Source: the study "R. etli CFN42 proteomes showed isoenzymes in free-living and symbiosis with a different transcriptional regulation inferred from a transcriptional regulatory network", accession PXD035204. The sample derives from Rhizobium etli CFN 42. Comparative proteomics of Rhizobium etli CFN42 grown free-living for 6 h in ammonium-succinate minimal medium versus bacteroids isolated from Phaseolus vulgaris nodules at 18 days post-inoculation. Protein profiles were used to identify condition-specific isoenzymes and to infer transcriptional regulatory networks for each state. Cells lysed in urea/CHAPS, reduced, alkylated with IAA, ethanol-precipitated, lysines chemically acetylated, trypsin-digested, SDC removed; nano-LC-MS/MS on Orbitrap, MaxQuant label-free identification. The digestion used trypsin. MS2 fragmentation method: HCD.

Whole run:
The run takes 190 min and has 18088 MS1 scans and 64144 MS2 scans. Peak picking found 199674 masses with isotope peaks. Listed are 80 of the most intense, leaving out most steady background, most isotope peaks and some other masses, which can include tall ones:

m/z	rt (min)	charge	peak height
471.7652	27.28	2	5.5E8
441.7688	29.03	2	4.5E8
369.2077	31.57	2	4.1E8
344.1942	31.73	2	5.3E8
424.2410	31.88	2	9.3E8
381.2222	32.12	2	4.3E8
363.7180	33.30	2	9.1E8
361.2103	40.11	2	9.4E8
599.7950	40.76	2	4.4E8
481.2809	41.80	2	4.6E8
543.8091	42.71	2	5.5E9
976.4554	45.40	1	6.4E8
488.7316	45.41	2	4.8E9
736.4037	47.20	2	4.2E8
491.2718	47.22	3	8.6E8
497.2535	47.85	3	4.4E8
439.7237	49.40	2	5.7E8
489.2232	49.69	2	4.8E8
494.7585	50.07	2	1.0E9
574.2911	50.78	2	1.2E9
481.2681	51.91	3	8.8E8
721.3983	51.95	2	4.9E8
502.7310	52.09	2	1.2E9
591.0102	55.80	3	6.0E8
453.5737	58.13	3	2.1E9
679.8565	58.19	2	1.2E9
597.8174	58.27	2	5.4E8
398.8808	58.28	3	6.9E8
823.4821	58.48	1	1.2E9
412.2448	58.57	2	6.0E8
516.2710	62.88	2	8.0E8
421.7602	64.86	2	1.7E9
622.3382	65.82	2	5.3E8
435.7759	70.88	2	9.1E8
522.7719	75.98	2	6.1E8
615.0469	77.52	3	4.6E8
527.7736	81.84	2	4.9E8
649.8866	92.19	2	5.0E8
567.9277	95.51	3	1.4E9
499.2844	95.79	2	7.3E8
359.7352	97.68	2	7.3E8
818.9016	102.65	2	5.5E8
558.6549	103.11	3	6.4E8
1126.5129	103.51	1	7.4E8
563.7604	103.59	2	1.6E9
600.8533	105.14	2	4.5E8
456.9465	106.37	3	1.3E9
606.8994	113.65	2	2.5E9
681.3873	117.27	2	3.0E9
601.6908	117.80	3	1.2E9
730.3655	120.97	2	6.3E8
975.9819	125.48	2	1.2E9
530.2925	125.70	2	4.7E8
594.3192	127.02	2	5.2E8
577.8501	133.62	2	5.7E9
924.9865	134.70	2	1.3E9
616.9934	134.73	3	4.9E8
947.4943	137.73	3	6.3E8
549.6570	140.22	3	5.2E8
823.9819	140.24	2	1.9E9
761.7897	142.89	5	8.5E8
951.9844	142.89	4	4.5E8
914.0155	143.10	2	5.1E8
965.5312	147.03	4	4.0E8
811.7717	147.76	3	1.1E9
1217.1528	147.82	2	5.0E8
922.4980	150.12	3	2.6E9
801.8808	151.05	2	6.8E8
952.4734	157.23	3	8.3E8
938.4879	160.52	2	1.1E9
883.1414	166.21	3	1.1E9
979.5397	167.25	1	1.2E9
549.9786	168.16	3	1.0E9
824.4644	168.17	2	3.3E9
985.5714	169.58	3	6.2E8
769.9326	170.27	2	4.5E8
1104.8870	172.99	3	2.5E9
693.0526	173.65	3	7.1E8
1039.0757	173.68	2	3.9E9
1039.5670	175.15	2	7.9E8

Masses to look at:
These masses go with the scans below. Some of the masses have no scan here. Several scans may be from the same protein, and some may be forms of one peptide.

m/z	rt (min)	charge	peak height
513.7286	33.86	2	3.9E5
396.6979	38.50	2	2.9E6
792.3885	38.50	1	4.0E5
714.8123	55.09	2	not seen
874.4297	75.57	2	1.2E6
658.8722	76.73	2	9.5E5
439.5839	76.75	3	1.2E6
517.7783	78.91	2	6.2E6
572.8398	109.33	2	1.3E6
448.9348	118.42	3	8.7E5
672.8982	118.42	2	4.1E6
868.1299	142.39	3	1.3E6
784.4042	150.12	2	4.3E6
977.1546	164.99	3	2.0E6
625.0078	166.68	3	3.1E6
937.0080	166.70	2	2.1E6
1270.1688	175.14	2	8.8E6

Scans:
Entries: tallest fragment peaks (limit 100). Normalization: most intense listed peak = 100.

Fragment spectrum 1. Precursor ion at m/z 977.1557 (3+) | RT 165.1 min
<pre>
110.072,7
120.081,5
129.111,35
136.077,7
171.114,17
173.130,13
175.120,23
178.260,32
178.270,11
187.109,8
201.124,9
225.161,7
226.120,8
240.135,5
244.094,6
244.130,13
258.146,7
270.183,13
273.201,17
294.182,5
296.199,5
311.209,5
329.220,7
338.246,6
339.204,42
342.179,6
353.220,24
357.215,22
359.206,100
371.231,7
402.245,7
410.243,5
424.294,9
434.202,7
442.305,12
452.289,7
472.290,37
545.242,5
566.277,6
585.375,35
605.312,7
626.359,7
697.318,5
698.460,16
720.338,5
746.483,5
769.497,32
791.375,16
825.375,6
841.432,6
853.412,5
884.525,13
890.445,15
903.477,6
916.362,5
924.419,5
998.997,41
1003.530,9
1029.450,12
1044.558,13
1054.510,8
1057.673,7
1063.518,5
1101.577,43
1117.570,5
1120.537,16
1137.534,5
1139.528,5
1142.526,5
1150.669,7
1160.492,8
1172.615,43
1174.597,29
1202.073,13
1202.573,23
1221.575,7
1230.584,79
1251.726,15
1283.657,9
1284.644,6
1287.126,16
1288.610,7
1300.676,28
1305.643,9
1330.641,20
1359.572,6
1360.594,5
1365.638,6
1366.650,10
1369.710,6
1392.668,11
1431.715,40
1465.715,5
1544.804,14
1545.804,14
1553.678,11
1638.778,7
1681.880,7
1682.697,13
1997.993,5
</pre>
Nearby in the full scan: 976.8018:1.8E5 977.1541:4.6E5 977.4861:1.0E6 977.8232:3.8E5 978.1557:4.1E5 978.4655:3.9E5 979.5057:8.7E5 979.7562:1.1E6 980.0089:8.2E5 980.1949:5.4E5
Top candidate: IGVSIGYNEPMSHLMQAGC[Carbamidomethyl]DAIIIPSR (confidence 99%)
Annotated peaks: Imm-H at 110.072 | Imm-Y at 136.077 | b2 at 171.114 | int SI-CO at 173.130 | y1 at 175.120 | int VS at 187.109 | int SI at 201.124 | int GVS-H2O at 226.120 | int SIG-H2O at 240.135 | int NE at 244.094 | int GVS at 244.130 | int SIG at 258.146 | b3 at 270.183 | a4 at 329.220 | b4-H2O at 339.204 | y3-NH3 at 342.179 | b4 at 357.215 | y3 at 359.206 | b5-H2O at 452.289 | y4 at 472.290 | int PMSHL at 566.277 | y5 at 585.375 | int PMSHLM at 697.318 | y6 at 698.460 | y7 at 769.497 | y15++ at 841.432 | y8 at 884.525 | y18++ at 998.997 | y9 at 1044.558 | y19-H2O++ at 1054.510 | y19++ at 1063.518 | y10 at 1101.577 | y20++ at 1120.537 | y11 at 1172.615 | y21++ at 1202.073 | y21++ isotope at 1202.573 | y22-H2O++ at 1221.575 | y22++ at 1230.584 | y12-NH3 at 1283.657 | y23++ at 1287.126 | y12 at 1300.676 | y24++ at 1330.641 | y13 at 1431.715 | y14 at 1544.804 | y14 isotope at 1545.804

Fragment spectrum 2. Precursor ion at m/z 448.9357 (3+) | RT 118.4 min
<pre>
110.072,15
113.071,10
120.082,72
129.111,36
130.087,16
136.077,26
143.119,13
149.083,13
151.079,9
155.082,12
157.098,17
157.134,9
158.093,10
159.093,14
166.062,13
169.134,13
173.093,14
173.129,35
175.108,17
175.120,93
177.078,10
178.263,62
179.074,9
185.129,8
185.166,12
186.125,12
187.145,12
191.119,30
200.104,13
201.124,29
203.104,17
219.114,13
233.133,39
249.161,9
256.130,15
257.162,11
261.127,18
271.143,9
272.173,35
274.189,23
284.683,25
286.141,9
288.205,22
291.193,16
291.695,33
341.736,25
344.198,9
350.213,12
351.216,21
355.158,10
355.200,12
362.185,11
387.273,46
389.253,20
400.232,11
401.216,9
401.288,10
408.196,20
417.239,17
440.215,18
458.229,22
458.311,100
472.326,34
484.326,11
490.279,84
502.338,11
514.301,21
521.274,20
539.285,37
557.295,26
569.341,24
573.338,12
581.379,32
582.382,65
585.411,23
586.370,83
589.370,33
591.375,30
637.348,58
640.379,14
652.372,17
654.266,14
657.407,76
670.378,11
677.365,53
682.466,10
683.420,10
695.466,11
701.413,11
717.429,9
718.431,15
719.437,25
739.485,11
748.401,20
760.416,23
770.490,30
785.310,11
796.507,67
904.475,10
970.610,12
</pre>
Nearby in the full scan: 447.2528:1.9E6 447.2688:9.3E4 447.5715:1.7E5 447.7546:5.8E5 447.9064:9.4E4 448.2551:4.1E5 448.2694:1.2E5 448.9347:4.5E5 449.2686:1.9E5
Top candidate: TTTATVLAQAIVR (confidence 99%)
Annotated peaks: y1-NH3 at 158.093 | a2 at 175.108 | y1 at 175.120 | b2 at 203.104 | y2-NH3 at 257.162 | int AQA at 271.143 | y2 at 274.189 | b3-H2O at 286.141 | y3 at 387.273 | b5-H2O at 458.229 | y4 at 458.311 | b6-H2O at 557.295 | y5-NH3 at 569.341 | y5 at 586.370 | y6-NH3 at 640.379 | y6 at 657.407 | b7-H2O at 670.378 | y7 at 770.490 | y9 at 970.610

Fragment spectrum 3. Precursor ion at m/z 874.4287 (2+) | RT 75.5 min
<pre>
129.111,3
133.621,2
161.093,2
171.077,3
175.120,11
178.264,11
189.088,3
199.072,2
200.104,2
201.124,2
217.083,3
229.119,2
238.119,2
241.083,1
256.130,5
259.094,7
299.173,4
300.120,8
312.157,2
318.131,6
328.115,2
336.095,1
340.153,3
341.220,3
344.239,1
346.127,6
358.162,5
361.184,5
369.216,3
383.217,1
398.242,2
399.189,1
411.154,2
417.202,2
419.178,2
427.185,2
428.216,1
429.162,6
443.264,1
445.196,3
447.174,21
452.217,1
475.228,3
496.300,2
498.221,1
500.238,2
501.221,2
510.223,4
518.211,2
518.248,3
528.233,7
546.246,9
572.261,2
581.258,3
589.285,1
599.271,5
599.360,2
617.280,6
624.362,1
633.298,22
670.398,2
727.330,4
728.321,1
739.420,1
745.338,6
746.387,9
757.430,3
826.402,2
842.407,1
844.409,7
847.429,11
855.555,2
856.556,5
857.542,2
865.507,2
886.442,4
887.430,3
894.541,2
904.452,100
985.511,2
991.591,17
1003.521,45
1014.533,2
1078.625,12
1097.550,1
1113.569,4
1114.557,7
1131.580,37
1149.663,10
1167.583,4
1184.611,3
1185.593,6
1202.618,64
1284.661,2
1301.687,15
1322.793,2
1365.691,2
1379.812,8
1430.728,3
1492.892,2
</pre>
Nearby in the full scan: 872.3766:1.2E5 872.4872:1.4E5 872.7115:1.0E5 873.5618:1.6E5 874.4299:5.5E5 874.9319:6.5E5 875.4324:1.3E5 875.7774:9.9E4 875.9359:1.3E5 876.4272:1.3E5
Top candidate: TSEEVAQVGTISANGER (confidence 99%)
Annotated peaks: a2 at 161.093 | b2-H2O at 171.077 | y1 at 175.120 | b2 at 189.088 | int SE-H2O at 199.072 | int AQ at 200.104 | int IS at 201.124 | int SE at 217.083 | int EV at 229.119 | int EE-H2O at 241.083 | int EE at 259.094 | int VAQ at 299.173 | b3-H2O at 300.120 | b3 at 318.131 | int SEE-H2O at 328.115 | int EEV-H2O at 340.153 | int SEE at 346.127 | int EEV at 358.162 | y3 at 361.184 | int VAQV at 398.242 | a4 at 419.178 | int EVAQ at 428.216 | b4-H2O at 429.162 | int SEEV at 445.196 | b4 at 447.174 | y4 at 475.228 | a5 at 518.248 | b5-H2O at 528.233 | b5 at 546.246 | a6 at 589.285 | b6-H2O at 599.271 | b6 at 617.280 | y6 at 633.298 | b7-H2O at 727.330 | b7 at 745.338 | y7 at 746.387 | b8-H2O at 826.402 | b8 at 844.409 | y8 at 847.429 | y9-H2O at 886.442 | y9-NH3 at 887.430 | y9 at 904.452 | y10-H2O at 985.511 | y10 at 1003.521 | b11-H2O at 1097.550 | y11-H2O at 1113.569 | y11-NH3 at 1114.557 | y11 at 1131.580 | y12-H2O at 1184.611 | y12-NH3 at 1185.593 | y12 at 1202.618 | y13-NH3 at 1284.661 | y13 at 1301.687 | y14 at 1430.728

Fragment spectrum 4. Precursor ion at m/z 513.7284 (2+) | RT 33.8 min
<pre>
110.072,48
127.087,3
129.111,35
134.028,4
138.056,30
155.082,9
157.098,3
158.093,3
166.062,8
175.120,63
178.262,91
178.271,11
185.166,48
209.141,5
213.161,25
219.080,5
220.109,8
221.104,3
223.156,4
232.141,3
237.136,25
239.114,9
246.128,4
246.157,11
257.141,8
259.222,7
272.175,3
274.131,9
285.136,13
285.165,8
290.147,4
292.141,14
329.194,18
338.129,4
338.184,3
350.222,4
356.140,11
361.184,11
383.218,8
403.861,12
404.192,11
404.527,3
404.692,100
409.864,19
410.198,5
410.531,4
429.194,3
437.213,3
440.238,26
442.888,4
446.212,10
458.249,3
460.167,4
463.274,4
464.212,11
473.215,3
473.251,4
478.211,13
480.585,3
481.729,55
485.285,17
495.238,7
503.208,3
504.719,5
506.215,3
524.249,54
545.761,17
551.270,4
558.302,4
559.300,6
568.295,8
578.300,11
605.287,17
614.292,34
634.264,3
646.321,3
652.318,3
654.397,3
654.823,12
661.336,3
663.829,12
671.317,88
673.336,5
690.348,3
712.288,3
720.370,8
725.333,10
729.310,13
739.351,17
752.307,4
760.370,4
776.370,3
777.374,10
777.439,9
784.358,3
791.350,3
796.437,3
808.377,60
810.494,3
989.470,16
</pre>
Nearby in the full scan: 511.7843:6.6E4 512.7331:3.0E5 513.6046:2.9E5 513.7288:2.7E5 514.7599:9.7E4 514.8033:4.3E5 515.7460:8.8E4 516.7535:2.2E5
Top candidate: AM[Oxidation]HFYADR (confidence 99%)
Annotated peaks: Imm-H at 110.072 | b2-CH4SO at 155.082 | y1-NH3 at 158.093 | y1 at 175.120 | b2 at 219.080 | y2 at 290.147 | b3-CH4SO at 292.141 | b3-H2O at 338.129 | b3 at 356.140 | y3 at 361.184 | y6++ at 404.692 | y7-CH4SO++ at 446.212 | y7++ at 478.211 | prec-CH4SO++ at 481.729 | b4 at 503.208 | prec-H2O++ at 504.719 | y4 at 524.249 | y5 at 671.317 | y6-NH3 at 791.350 | y6 at 808.377

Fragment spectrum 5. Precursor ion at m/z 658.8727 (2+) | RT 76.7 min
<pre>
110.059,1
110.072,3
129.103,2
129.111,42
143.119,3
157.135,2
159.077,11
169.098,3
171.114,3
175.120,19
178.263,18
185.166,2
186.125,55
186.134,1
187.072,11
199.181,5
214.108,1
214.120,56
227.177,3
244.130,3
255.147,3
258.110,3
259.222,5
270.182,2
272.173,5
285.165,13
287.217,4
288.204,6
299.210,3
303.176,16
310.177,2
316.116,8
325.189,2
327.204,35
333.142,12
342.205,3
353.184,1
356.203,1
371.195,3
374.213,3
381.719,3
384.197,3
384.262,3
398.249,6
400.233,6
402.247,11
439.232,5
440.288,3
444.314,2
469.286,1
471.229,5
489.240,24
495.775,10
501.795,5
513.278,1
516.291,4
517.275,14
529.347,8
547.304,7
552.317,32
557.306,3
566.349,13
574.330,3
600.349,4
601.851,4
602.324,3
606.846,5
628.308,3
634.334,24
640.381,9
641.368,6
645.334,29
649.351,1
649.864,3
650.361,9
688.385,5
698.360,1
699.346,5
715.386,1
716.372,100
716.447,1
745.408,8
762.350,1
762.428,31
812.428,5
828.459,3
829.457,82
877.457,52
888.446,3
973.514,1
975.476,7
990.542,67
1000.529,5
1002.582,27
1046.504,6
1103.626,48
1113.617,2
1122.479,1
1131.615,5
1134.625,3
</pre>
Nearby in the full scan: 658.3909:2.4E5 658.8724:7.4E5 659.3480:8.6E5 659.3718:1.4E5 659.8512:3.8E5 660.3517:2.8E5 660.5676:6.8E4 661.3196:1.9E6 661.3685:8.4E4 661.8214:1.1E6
Top candidate: NVIIDKSFGAPR (confidence 99%)
Annotated peaks: int AP at 169.098 | y1 at 175.120 | a2 at 186.125 | int II-CO at 199.181 | b2 at 214.120 | int II at 227.177 | int DK at 244.130 | y2-NH3 at 255.147 | y2 at 272.173 | a3 at 299.210 | b3-NH3 at 310.177 | b3 at 327.204 | int IID at 342.205 | y7++ at 381.719 | y4 at 400.233 | y8++ at 439.232 | b4 at 440.288 | y9++ at 495.775 | y5 at 547.304 | y10++ at 552.317 | y11++ at 601.851 | y6 at 634.334 | prec-H2O++ at 649.864 | prec-NH3++ at 650.361 | y7-NH3 at 745.408 | y7 at 762.428 | y8 at 877.457 | y9-NH3 at 973.514 | y9 at 990.542 | y10 at 1103.626

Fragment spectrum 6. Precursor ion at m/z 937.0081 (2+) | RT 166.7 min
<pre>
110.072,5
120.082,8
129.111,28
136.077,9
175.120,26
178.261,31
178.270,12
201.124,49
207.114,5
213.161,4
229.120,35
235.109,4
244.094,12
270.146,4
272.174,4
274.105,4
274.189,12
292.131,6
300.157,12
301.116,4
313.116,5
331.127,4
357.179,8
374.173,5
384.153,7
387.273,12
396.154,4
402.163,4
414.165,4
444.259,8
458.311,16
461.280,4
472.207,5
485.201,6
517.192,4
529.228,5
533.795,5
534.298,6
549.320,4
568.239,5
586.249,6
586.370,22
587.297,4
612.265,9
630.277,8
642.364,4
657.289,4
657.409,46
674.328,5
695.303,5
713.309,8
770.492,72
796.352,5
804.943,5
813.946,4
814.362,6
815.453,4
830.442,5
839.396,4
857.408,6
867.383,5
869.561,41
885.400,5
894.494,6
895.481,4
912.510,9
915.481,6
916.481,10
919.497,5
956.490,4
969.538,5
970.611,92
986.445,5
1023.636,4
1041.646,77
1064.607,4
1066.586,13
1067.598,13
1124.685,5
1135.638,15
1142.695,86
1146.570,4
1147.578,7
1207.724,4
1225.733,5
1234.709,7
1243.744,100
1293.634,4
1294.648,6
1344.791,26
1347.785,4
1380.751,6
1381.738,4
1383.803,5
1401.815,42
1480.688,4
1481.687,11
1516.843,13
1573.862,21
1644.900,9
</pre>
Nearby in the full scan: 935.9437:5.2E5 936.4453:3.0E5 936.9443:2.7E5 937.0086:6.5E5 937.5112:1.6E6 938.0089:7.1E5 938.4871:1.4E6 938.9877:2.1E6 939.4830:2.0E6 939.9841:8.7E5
Against scan 2, this peptide measures about 528.22 Da heavier. Shared peaks include that scan's y1, y2, y3, y4, y5, y6, y7 and y9.
Top candidate: DIAGDGTTTATVLAQAIVR (confidence 99%)
Annotated peaks: y1 at 175.120 | a2 at 201.124 | int VL at 213.161 | b2 at 229.120 | int AGD at 244.094 | int DGT at 274.105 | y2 at 274.189 | b3 at 300.157 | int AGDG at 301.116 | int GDGT at 331.127 | b4 at 357.179 | y3 at 387.273 | y4 at 458.311 | b5 at 472.207 | b6 at 529.228 | y5 at 586.370 | b7-H2O at 612.265 | b7 at 630.277 | y6 at 657.409 | b8-H2O at 713.309 | y7 at 770.492 | y17-H2O++ at 813.946 | b9-H2O at 814.362 | y8 at 869.561 | b10-H2O at 885.400 | y9 at 970.611 | b11-H2O at 986.445 | y10-H2O at 1023.636 | y10 at 1041.646 | y11-H2O at 1124.685 | y11 at 1142.695 | y12-H2O at 1225.733 | y12 at 1243.744 | y13 at 1344.791 | y14-H2O at 1383.803 | y14 at 1401.815 | y15 at 1516.843 | y16 at 1573.862 | y17 at 1644.900

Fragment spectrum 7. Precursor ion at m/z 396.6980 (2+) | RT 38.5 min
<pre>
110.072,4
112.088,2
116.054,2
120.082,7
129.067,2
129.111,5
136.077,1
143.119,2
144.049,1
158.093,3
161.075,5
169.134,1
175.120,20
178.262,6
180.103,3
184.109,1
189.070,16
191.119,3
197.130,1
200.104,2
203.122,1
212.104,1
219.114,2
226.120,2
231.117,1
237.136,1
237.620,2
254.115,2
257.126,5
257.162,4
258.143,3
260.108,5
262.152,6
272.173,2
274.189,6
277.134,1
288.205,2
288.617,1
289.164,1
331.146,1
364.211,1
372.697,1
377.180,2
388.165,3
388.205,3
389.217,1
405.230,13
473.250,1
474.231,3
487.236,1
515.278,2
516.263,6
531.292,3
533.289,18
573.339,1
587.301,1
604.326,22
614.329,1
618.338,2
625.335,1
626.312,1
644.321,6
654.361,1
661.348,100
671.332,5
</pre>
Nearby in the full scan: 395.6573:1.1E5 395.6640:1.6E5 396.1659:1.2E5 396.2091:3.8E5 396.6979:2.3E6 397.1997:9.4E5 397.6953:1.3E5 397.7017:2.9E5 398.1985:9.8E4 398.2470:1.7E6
Top candidate: MGAQMVR (confidence 99%)
Annotated peaks: Imm-R-NH3 at 112.088 | int GA at 129.067 | y1-NH3 at 158.093 | a2 at 161.075 | y1 at 175.120 | b2 at 189.070 | int AQ at 200.104 | int MV-CO at 203.122 | int MV at 231.117 | int GAQ at 257.126 | y2-NH3 at 257.162 | b3 at 260.108 | y2 at 274.189 | int AQM at 331.146 | b4 at 388.165 | y3-NH3 at 388.205 | y3 at 405.230 | y4-H2O at 515.278 | y4-NH3 at 516.263 | y4 at 533.289 | y5-NH3 at 587.301 | y5 at 604.326 | y6-NH3 at 644.321 | y6 at 661.348

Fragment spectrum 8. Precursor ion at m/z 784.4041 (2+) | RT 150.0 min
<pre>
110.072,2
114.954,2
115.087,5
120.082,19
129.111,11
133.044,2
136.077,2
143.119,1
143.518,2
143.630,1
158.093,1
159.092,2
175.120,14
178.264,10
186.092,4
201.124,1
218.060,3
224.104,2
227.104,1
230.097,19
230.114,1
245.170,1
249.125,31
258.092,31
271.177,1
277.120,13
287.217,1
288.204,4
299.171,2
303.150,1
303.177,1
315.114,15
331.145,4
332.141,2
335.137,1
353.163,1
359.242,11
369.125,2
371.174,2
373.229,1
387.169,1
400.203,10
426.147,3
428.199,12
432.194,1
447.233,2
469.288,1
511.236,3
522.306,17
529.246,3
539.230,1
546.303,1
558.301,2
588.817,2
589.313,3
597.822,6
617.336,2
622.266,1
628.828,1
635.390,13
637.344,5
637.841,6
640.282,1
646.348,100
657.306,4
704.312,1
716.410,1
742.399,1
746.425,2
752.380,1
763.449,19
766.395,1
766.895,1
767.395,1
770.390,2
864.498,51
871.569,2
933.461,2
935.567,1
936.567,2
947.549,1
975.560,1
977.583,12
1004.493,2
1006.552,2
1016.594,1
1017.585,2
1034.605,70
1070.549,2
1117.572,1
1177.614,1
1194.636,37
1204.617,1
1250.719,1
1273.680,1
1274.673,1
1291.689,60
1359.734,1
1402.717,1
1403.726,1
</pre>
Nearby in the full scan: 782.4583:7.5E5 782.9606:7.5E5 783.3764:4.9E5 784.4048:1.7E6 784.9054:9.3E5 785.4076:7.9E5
Top candidate: FEPC[Carbamidomethyl]GLTQLYALR (confidence 99%)
Annotated peaks: Imm-F at 120.082 | Imm-C(cam) at 133.044 | Imm-Y at 136.077 | y1-NH3 at 158.093 | y1 at 175.120 | int C[Carbamidomethyl]G at 218.060 | int EP at 227.104 | int PC[Carbamidomethyl]-CO at 230.097 | int TQ at 230.114 | a2 at 249.125 | int PC[Carbamidomethyl] at 258.092 | y2-NH3 at 271.177 | b2 at 277.120 | y2 at 288.204 | int PC[Carbamidomethyl]G at 315.114 | int C[Carbamidomethyl]GL at 331.145 | y3 at 359.242 | int PC[Carbamidomethyl]GL at 428.199 | int C[Carbamidomethyl]GLT at 432.194 | y4 at 522.306 | int PC[Carbamidomethyl]GLT at 529.246 | y10-H2O++ at 588.817 | y10-NH3++ at 589.313 | y10++ at 597.822 | y5 at 635.390 | y11-H2O++ at 637.344 | y11-NH3++ at 637.841 | y11++ at 646.348 | int PC[Carbamidomethyl]GLTQ at 657.306 | b6 at 704.312 | y6-NH3 at 746.425 | y6 at 763.449 | y7 at 864.498 | y8 at 977.583 | y9-H2O at 1016.594 | y9-NH3 at 1017.585 | y9 at 1034.605 | y10-NH3 at 1177.614 | y10 at 1194.636 | y11-H2O at 1273.680 | y11-NH3 at 1274.673 | y11 at 1291.689 | y12-H2O at 1402.717 | y12-H2O isotope at 1403.726

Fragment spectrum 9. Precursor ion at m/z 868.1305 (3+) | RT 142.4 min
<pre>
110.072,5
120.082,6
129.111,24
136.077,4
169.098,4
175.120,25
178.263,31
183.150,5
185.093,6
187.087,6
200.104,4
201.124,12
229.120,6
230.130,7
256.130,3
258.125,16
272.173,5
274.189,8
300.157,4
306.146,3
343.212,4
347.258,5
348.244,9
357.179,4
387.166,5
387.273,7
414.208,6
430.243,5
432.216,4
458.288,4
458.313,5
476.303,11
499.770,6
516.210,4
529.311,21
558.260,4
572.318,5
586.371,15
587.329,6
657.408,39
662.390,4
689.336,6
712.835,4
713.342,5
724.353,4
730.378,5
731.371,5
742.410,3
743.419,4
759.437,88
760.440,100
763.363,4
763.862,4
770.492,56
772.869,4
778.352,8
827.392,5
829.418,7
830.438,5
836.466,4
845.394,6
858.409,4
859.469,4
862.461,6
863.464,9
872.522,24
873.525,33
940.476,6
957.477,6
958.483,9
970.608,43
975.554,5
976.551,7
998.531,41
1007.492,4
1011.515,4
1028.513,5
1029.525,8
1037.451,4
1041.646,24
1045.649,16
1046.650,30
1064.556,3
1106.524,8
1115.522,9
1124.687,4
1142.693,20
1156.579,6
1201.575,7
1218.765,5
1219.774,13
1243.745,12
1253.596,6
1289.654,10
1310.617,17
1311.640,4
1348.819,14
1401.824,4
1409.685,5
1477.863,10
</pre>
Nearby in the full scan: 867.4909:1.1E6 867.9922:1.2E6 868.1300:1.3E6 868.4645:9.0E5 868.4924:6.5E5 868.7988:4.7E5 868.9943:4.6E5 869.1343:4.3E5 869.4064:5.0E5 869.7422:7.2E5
Compared with scan 6, this peptide measures about 729.37 Da heavier. Recurring here: that scan's y5, y6, y7, y9, y10, y11, y12 and y14. Moved by the same mass: that scan's b2 to 958.483 (b9 here), b3 to 1029.525 (b10 here), b5 to 1201.575 (b12 here).
Top candidate: EVASKTNDIAGDGTTTATVLAQAIVR (confidence 99%)
Annotated peaks: y1 at 175.120 | a2 at 201.124 | b2 at 229.120 | y2 at 274.189 | b3 at 300.157 | b7-NH3++ at 357.179 | y3 at 387.273 | y4 at 458.313 | y5 at 586.371 | y6 at 657.408 | b7 at 730.378 | y7 at 770.492 | b8-H2O at 827.392 | b18-H2O++ at 858.409 | prec-NH3+++ at 862.461 | b9-H2O at 940.476 | b9 at 958.483 | y9 at 970.608 | b10-H2O at 1011.515 | b10 at 1029.525 | y10 at 1041.646 | y11-H2O at 1124.687 | y11 at 1142.693 | b12 at 1201.575 | y12 at 1243.745 | y14 at 1401.824

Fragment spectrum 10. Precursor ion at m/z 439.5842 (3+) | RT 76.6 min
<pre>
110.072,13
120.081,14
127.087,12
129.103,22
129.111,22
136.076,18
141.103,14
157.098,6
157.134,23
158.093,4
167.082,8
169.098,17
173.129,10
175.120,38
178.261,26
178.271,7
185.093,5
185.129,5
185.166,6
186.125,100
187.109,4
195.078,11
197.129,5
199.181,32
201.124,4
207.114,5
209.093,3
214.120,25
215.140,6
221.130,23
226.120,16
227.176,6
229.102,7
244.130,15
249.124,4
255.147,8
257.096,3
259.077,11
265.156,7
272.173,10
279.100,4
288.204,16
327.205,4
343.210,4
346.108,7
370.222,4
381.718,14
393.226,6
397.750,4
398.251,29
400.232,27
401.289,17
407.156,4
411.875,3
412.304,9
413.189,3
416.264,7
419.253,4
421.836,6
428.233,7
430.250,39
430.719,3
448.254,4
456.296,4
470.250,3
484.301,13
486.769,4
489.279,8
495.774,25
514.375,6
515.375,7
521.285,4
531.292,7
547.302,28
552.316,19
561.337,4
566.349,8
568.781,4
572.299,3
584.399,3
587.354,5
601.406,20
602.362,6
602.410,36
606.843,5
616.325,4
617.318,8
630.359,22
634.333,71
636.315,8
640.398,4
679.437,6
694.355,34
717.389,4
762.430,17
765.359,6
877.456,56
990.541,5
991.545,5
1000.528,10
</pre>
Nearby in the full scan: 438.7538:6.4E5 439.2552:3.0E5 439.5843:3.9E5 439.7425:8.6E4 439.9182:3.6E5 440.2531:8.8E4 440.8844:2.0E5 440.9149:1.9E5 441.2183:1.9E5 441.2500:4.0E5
Same neutral mass as scan 5, in a different charge state and at about the same time. Recurring here: that scan's y5, y6, y7, y7++, y8, y9, y9++ and y10++.
Top candidate: NVIIDKSFGAPR (confidence 99%)
Annotated peaks: Imm-F at 120.081 | y1-NH3 at 158.093 | y1 at 175.120 | a2 at 186.125 | b2 at 214.120 | int GAP at 226.120 | y2-NH3 at 255.147 | y2 at 272.173 | b3 at 327.205 | y3 at 343.210 | y7++ at 381.718 | y4 at 400.232 | y8-NH3++ at 430.719 | y9-H2O++ at 486.769 | y9++ at 495.774 | y5 at 547.302 | y10++ at 552.316 | y6-H2O at 616.325 | y6 at 634.333 | y7 at 762.430 | y8 at 877.456 | y9 at 990.541 | y9 isotope at 991.545

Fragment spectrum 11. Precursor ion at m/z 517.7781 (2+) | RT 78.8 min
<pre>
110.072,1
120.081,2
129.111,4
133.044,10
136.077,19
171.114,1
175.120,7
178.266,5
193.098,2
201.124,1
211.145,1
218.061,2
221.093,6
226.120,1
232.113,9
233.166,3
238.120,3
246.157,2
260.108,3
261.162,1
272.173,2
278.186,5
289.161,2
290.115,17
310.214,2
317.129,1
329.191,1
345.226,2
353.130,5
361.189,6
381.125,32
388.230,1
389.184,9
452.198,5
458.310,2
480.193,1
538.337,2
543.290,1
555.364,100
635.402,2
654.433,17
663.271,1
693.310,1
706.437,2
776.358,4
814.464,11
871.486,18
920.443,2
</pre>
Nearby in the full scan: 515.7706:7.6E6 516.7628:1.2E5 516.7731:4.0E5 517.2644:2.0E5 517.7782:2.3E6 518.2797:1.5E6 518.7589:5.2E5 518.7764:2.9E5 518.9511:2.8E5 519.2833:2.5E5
Top candidate: YGC[Carbamidomethyl]VPIVAR (confidence 99%)
Annotated peaks: Imm-C(cam) at 133.044 | Imm-Y at 136.077 | int VA at 171.114 | y1 at 175.120 | a2 at 193.098 | int PI at 211.145 | int GC[Carbamidomethyl] at 218.061 | b2 at 221.093 | int C[Carbamidomethyl]V-CO at 232.113 | y2 at 246.157 | int C[Carbamidomethyl]V at 260.108 | y5++ at 278.186 | int VPI at 310.214 | int GC[Carbamidomethyl]V at 317.129 | y3 at 345.226 | a3 at 353.130 | b3 at 381.125 | a4 at 452.198 | y4 at 458.310 | b4 at 480.193 | y5-NH3 at 538.337 | y5 at 555.364 | y6 at 654.433 | y7 at 814.464 | y8 at 871.486

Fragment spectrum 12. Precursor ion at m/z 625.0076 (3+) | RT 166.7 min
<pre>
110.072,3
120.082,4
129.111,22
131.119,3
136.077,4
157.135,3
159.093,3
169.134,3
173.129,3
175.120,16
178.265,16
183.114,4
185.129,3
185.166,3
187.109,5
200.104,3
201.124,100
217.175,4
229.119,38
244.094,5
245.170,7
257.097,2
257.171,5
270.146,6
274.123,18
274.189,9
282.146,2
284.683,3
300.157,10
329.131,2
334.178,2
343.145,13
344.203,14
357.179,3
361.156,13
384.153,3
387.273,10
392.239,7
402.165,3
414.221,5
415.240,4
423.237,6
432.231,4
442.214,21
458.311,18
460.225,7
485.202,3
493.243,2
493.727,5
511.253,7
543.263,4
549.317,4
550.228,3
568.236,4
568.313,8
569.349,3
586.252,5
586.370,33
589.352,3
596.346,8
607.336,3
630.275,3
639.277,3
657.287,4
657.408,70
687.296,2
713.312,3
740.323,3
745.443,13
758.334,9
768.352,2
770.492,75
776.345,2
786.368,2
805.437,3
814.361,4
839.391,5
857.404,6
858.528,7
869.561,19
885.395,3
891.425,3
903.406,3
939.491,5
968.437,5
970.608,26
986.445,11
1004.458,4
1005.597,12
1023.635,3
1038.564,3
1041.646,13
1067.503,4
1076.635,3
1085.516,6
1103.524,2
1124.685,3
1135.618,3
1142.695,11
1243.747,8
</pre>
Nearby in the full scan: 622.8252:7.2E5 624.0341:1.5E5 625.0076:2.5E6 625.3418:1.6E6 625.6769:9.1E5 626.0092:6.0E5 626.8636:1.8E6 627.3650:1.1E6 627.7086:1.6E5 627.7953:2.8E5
The same neutral mass as scan 6, at another charge and at about the same time. Shared peaks include that scan's y5, y6, y7, y8, y9, y10, y11 and y12.
Top candidate: DIAGDGTTTATVLAQAIVR (confidence 99%)
Annotated peaks: int IA-CO at 157.135 | y1 at 175.120 | int IA at 185.129 | int AQ at 200.104 | a2 at 201.124 | b2 at 229.119 | int AGD at 244.094 | y2 at 274.189 | b3-H2O at 282.146 | b3 at 300.157 | b4 at 357.179 | y3 at 387.273 | y4 at 458.311 | y5-NH3 at 569.349 | y5 at 586.370 | b7 at 630.275 | y6 at 657.408 | b8-H2O at 713.312 | y7 at 770.492 | b9-H2O at 814.361 | y8 at 869.561 | b10-H2O at 885.395 | b10 at 903.406 | y9 at 970.608 | b11-H2O at 986.445 | b11 at 1004.458 | y10-H2O at 1023.635 | y10 at 1041.646 | b12-H2O at 1085.516 | b12 at 1103.524 | y11-H2O at 1124.685 | y11 at 1142.695 | y12 at 1243.747

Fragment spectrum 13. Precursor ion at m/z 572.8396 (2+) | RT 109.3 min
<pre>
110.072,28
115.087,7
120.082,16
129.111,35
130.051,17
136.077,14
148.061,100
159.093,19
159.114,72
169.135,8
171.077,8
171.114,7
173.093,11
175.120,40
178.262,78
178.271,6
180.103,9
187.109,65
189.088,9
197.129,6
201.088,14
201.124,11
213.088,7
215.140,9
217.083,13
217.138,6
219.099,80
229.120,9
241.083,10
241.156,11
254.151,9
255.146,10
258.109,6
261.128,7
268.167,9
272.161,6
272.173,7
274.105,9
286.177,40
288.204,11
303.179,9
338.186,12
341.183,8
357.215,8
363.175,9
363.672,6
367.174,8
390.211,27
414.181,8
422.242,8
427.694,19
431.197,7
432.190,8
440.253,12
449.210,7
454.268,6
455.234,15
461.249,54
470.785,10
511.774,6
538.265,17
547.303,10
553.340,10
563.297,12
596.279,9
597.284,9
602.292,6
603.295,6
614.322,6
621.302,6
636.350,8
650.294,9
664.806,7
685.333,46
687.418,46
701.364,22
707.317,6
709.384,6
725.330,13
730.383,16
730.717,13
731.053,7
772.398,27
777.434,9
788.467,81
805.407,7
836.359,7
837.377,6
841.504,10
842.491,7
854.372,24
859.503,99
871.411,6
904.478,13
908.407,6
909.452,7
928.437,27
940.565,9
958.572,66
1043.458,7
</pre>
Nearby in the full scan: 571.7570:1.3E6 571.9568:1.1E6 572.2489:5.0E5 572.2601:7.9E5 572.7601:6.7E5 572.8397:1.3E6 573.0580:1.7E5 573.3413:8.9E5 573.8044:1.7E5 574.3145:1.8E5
Top candidate: SVVATLLASQR (confidence 99%)
Annotated peaks: a2 at 159.114 | y1 at 175.120 | b2 at 187.109 | int VAT-H2O at 254.151 | b3-H2O at 268.167 | int VAT at 272.161 | b3 at 286.177 | y2 at 303.179 | b4 at 357.215 | y3 at 390.211 | b5-H2O at 440.253 | y4 at 461.249 | y9-H2O++ at 470.785 | b6-H2O at 553.340 | y6 at 687.418 | y7 at 788.467 | y8 at 859.503 | y9-H2O at 940.565 | y9 at 958.572

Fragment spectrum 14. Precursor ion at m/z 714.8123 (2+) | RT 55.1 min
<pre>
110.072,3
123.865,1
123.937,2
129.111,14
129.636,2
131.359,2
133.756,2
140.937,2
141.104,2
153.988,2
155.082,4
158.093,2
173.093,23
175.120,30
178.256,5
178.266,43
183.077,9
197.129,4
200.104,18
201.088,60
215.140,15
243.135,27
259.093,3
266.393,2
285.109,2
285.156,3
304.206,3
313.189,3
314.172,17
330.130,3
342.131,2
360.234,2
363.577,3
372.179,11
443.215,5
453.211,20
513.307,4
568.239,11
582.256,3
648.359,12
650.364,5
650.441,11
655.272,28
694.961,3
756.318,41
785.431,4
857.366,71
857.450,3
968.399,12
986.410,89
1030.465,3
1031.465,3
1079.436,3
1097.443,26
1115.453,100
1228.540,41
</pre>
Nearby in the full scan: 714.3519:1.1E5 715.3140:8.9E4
Top candidate: AQ[Deamidated]IEETTSDYDR (confidence 98%)
Annotated peaks: y1-NH3 at 158.093 | a2 at 173.093 | y1 at 175.120 | b2-H2O at 183.077 | b2 at 201.088 | int Q[Deamidated]I-CO at 215.140 | int Q[Deamidated]I at 243.135 | int EE at 259.093 | b3 at 314.172 | int Q[Deamidated]IE at 372.179 | b4 at 443.215 | y3 at 453.211 | y4 at 568.239 | y5 at 655.272 | y6 at 756.318 | y7 at 857.366 | y8-H2O at 968.399 | y8 at 986.410 | y9-H2O at 1097.443 | y9 at 1115.453 | y10 at 1228.540

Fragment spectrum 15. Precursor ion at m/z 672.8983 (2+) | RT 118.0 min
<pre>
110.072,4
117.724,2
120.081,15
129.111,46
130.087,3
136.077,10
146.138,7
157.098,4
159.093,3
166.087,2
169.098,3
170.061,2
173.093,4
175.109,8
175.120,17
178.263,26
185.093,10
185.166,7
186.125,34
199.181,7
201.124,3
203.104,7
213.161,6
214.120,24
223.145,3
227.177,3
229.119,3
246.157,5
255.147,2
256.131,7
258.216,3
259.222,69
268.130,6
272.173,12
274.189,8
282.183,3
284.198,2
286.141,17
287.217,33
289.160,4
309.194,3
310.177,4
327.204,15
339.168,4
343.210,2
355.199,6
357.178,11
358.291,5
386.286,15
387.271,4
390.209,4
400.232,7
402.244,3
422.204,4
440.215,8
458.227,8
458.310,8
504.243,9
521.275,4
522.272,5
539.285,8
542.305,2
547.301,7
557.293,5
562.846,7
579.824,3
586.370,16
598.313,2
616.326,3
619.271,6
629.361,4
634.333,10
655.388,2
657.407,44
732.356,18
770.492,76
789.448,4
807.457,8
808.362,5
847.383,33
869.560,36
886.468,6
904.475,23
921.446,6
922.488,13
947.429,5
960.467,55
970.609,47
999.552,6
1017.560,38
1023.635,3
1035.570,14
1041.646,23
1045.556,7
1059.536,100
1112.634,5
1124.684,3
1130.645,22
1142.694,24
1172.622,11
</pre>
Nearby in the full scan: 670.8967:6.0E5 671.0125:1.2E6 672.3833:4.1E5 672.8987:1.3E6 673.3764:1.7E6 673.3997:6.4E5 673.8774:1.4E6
The same neutral mass as scan 2, in a different charge state and at about the same time. Recurring here: scan 2's y1, y2, y3, y4, y5, y6, y7 and y9.
Top candidate: TTTATVLAQAIVR (confidence 99%)
Annotated peaks: a2 at 175.109 | y1 at 175.120 | b2-H2O at 185.093 | b2 at 203.104 | y2 at 274.189 | int VLA at 284.198 | b3-H2O at 286.141 | b4-H2O at 357.178 | y3 at 387.271 | b5-H2O at 458.227 | y4 at 458.310 | b6-H2O at 557.293 | y11-H2O++ at 562.846 | y5 at 586.370 | y6 at 657.407 | y7 at 770.492 | y8 at 869.560 | y9 at 970.609 | y10-H2O at 1023.635 | y10 at 1041.646 | y11-H2O at 1124.684 | y11 at 1142.694

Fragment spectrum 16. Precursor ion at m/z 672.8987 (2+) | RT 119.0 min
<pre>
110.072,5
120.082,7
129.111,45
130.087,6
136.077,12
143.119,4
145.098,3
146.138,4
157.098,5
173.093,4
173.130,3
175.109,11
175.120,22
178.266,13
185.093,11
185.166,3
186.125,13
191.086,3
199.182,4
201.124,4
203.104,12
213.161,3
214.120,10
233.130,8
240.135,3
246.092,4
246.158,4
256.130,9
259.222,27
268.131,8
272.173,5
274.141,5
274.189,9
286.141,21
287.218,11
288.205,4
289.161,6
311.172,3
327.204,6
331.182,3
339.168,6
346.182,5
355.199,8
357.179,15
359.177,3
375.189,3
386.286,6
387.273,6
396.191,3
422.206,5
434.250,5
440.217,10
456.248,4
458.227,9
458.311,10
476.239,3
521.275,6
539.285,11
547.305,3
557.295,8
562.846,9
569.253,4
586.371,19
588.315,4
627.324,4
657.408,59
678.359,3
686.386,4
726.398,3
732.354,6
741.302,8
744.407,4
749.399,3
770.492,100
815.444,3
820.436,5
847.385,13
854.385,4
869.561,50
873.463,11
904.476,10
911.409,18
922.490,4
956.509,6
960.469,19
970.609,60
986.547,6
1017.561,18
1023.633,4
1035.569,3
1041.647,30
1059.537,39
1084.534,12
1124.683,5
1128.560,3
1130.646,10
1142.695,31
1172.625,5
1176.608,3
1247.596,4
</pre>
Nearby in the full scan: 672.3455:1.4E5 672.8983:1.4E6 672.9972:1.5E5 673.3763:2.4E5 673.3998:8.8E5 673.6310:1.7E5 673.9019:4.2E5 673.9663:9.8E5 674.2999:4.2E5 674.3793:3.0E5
The same precursor as scan 15. The peaks in common include that scan's y4, y5, y6, y7, y8, y9, y10 and y11.
Top candidate: TTTATVLAQAIVR (confidence 99%)
Annotated peaks: int TA-CO at 145.098 | int TA at 173.093 | int TV-CO at 173.130 | a2 at 175.109 | y1 at 175.120 | b2-H2O at 185.093 | int VL-CO at 185.166 | int TV at 201.124 | b2 at 203.104 | int VL at 213.161 | int TTA-H2O at 256.130 | int TTA at 274.141 | y2 at 274.189 | b3-H2O at 286.141 | b4-H2O at 357.179 | b4 at 375.189 | y3 at 387.273 | b5-H2O at 458.227 | y4 at 458.311 | b5 at 476.239 | b6-H2O at 557.295 | y11-H2O++ at 562.846 | y5 at 586.371 | y6 at 657.408 | y7 at 770.492 | y8 at 869.561 | y9 at 970.609 | y10-H2O at 1023.633 | y10 at 1041.647 | y11-H2O at 1124.683 | y11 at 1142.695

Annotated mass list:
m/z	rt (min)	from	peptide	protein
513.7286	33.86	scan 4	AM[Oxidation]HFYADR	glgA
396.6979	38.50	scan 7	MGAQMVR	groEL1 (or a close relative)
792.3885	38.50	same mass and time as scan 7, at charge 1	MGAQMVR	groEL1 (or a close relative)
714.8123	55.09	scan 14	AQ[Deamidated]IEETTSDYDR	groEL1 (or a close relative)
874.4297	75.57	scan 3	TSEEVAQVGTISANGER	groEL1
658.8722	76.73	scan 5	NVIIDKSFGAPR	groEL1
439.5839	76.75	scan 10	NVIIDKSFGAPR	groEL1
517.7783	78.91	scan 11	YGC[Carbamidomethyl]VPIVAR	glgA
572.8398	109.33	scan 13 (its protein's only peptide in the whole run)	SVVATLLASQR	Hypothetical conserved protein (Q2KB56) (rests on one peptide)
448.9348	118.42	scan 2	TTTATVLAQAIVR	groEL1
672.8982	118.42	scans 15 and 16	TTTATVLAQAIVR	groEL1
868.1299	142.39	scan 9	EVASKTNDIAGDGTTTATVLAQAIVR	groEL1
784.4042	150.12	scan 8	FEPC[Carbamidomethyl]GLTQLYALR	glgA
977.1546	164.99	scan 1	IGVSIGYNEPMSHLMQAGC[Carbamidomethyl]DAIIIPSR	glgA
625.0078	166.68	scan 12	DIAGDGTTTATVLAQAIVR	groEL1
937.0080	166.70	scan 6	DIAGDGTTTATVLAQAIVR	groEL1
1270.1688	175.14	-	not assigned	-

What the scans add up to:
- Scans 1, 4, 8 and 11: 4 peptides of Glycogen synthase (glgA, Q2K485). These scans cover residues 348-396 and 437-444 of its 480 residues.
- Scans 2, 3, 5, 6, 7, 9, 10, 12, 14, 15 and 16: 7 peptides of Chaperonin GroEL 1 (groEL1, Q2KBZ7). These scans cover residues 37-48, 69-101, 140-156 and 351-362 of its 545 residues. 2 of the peptides could also come from a close relative.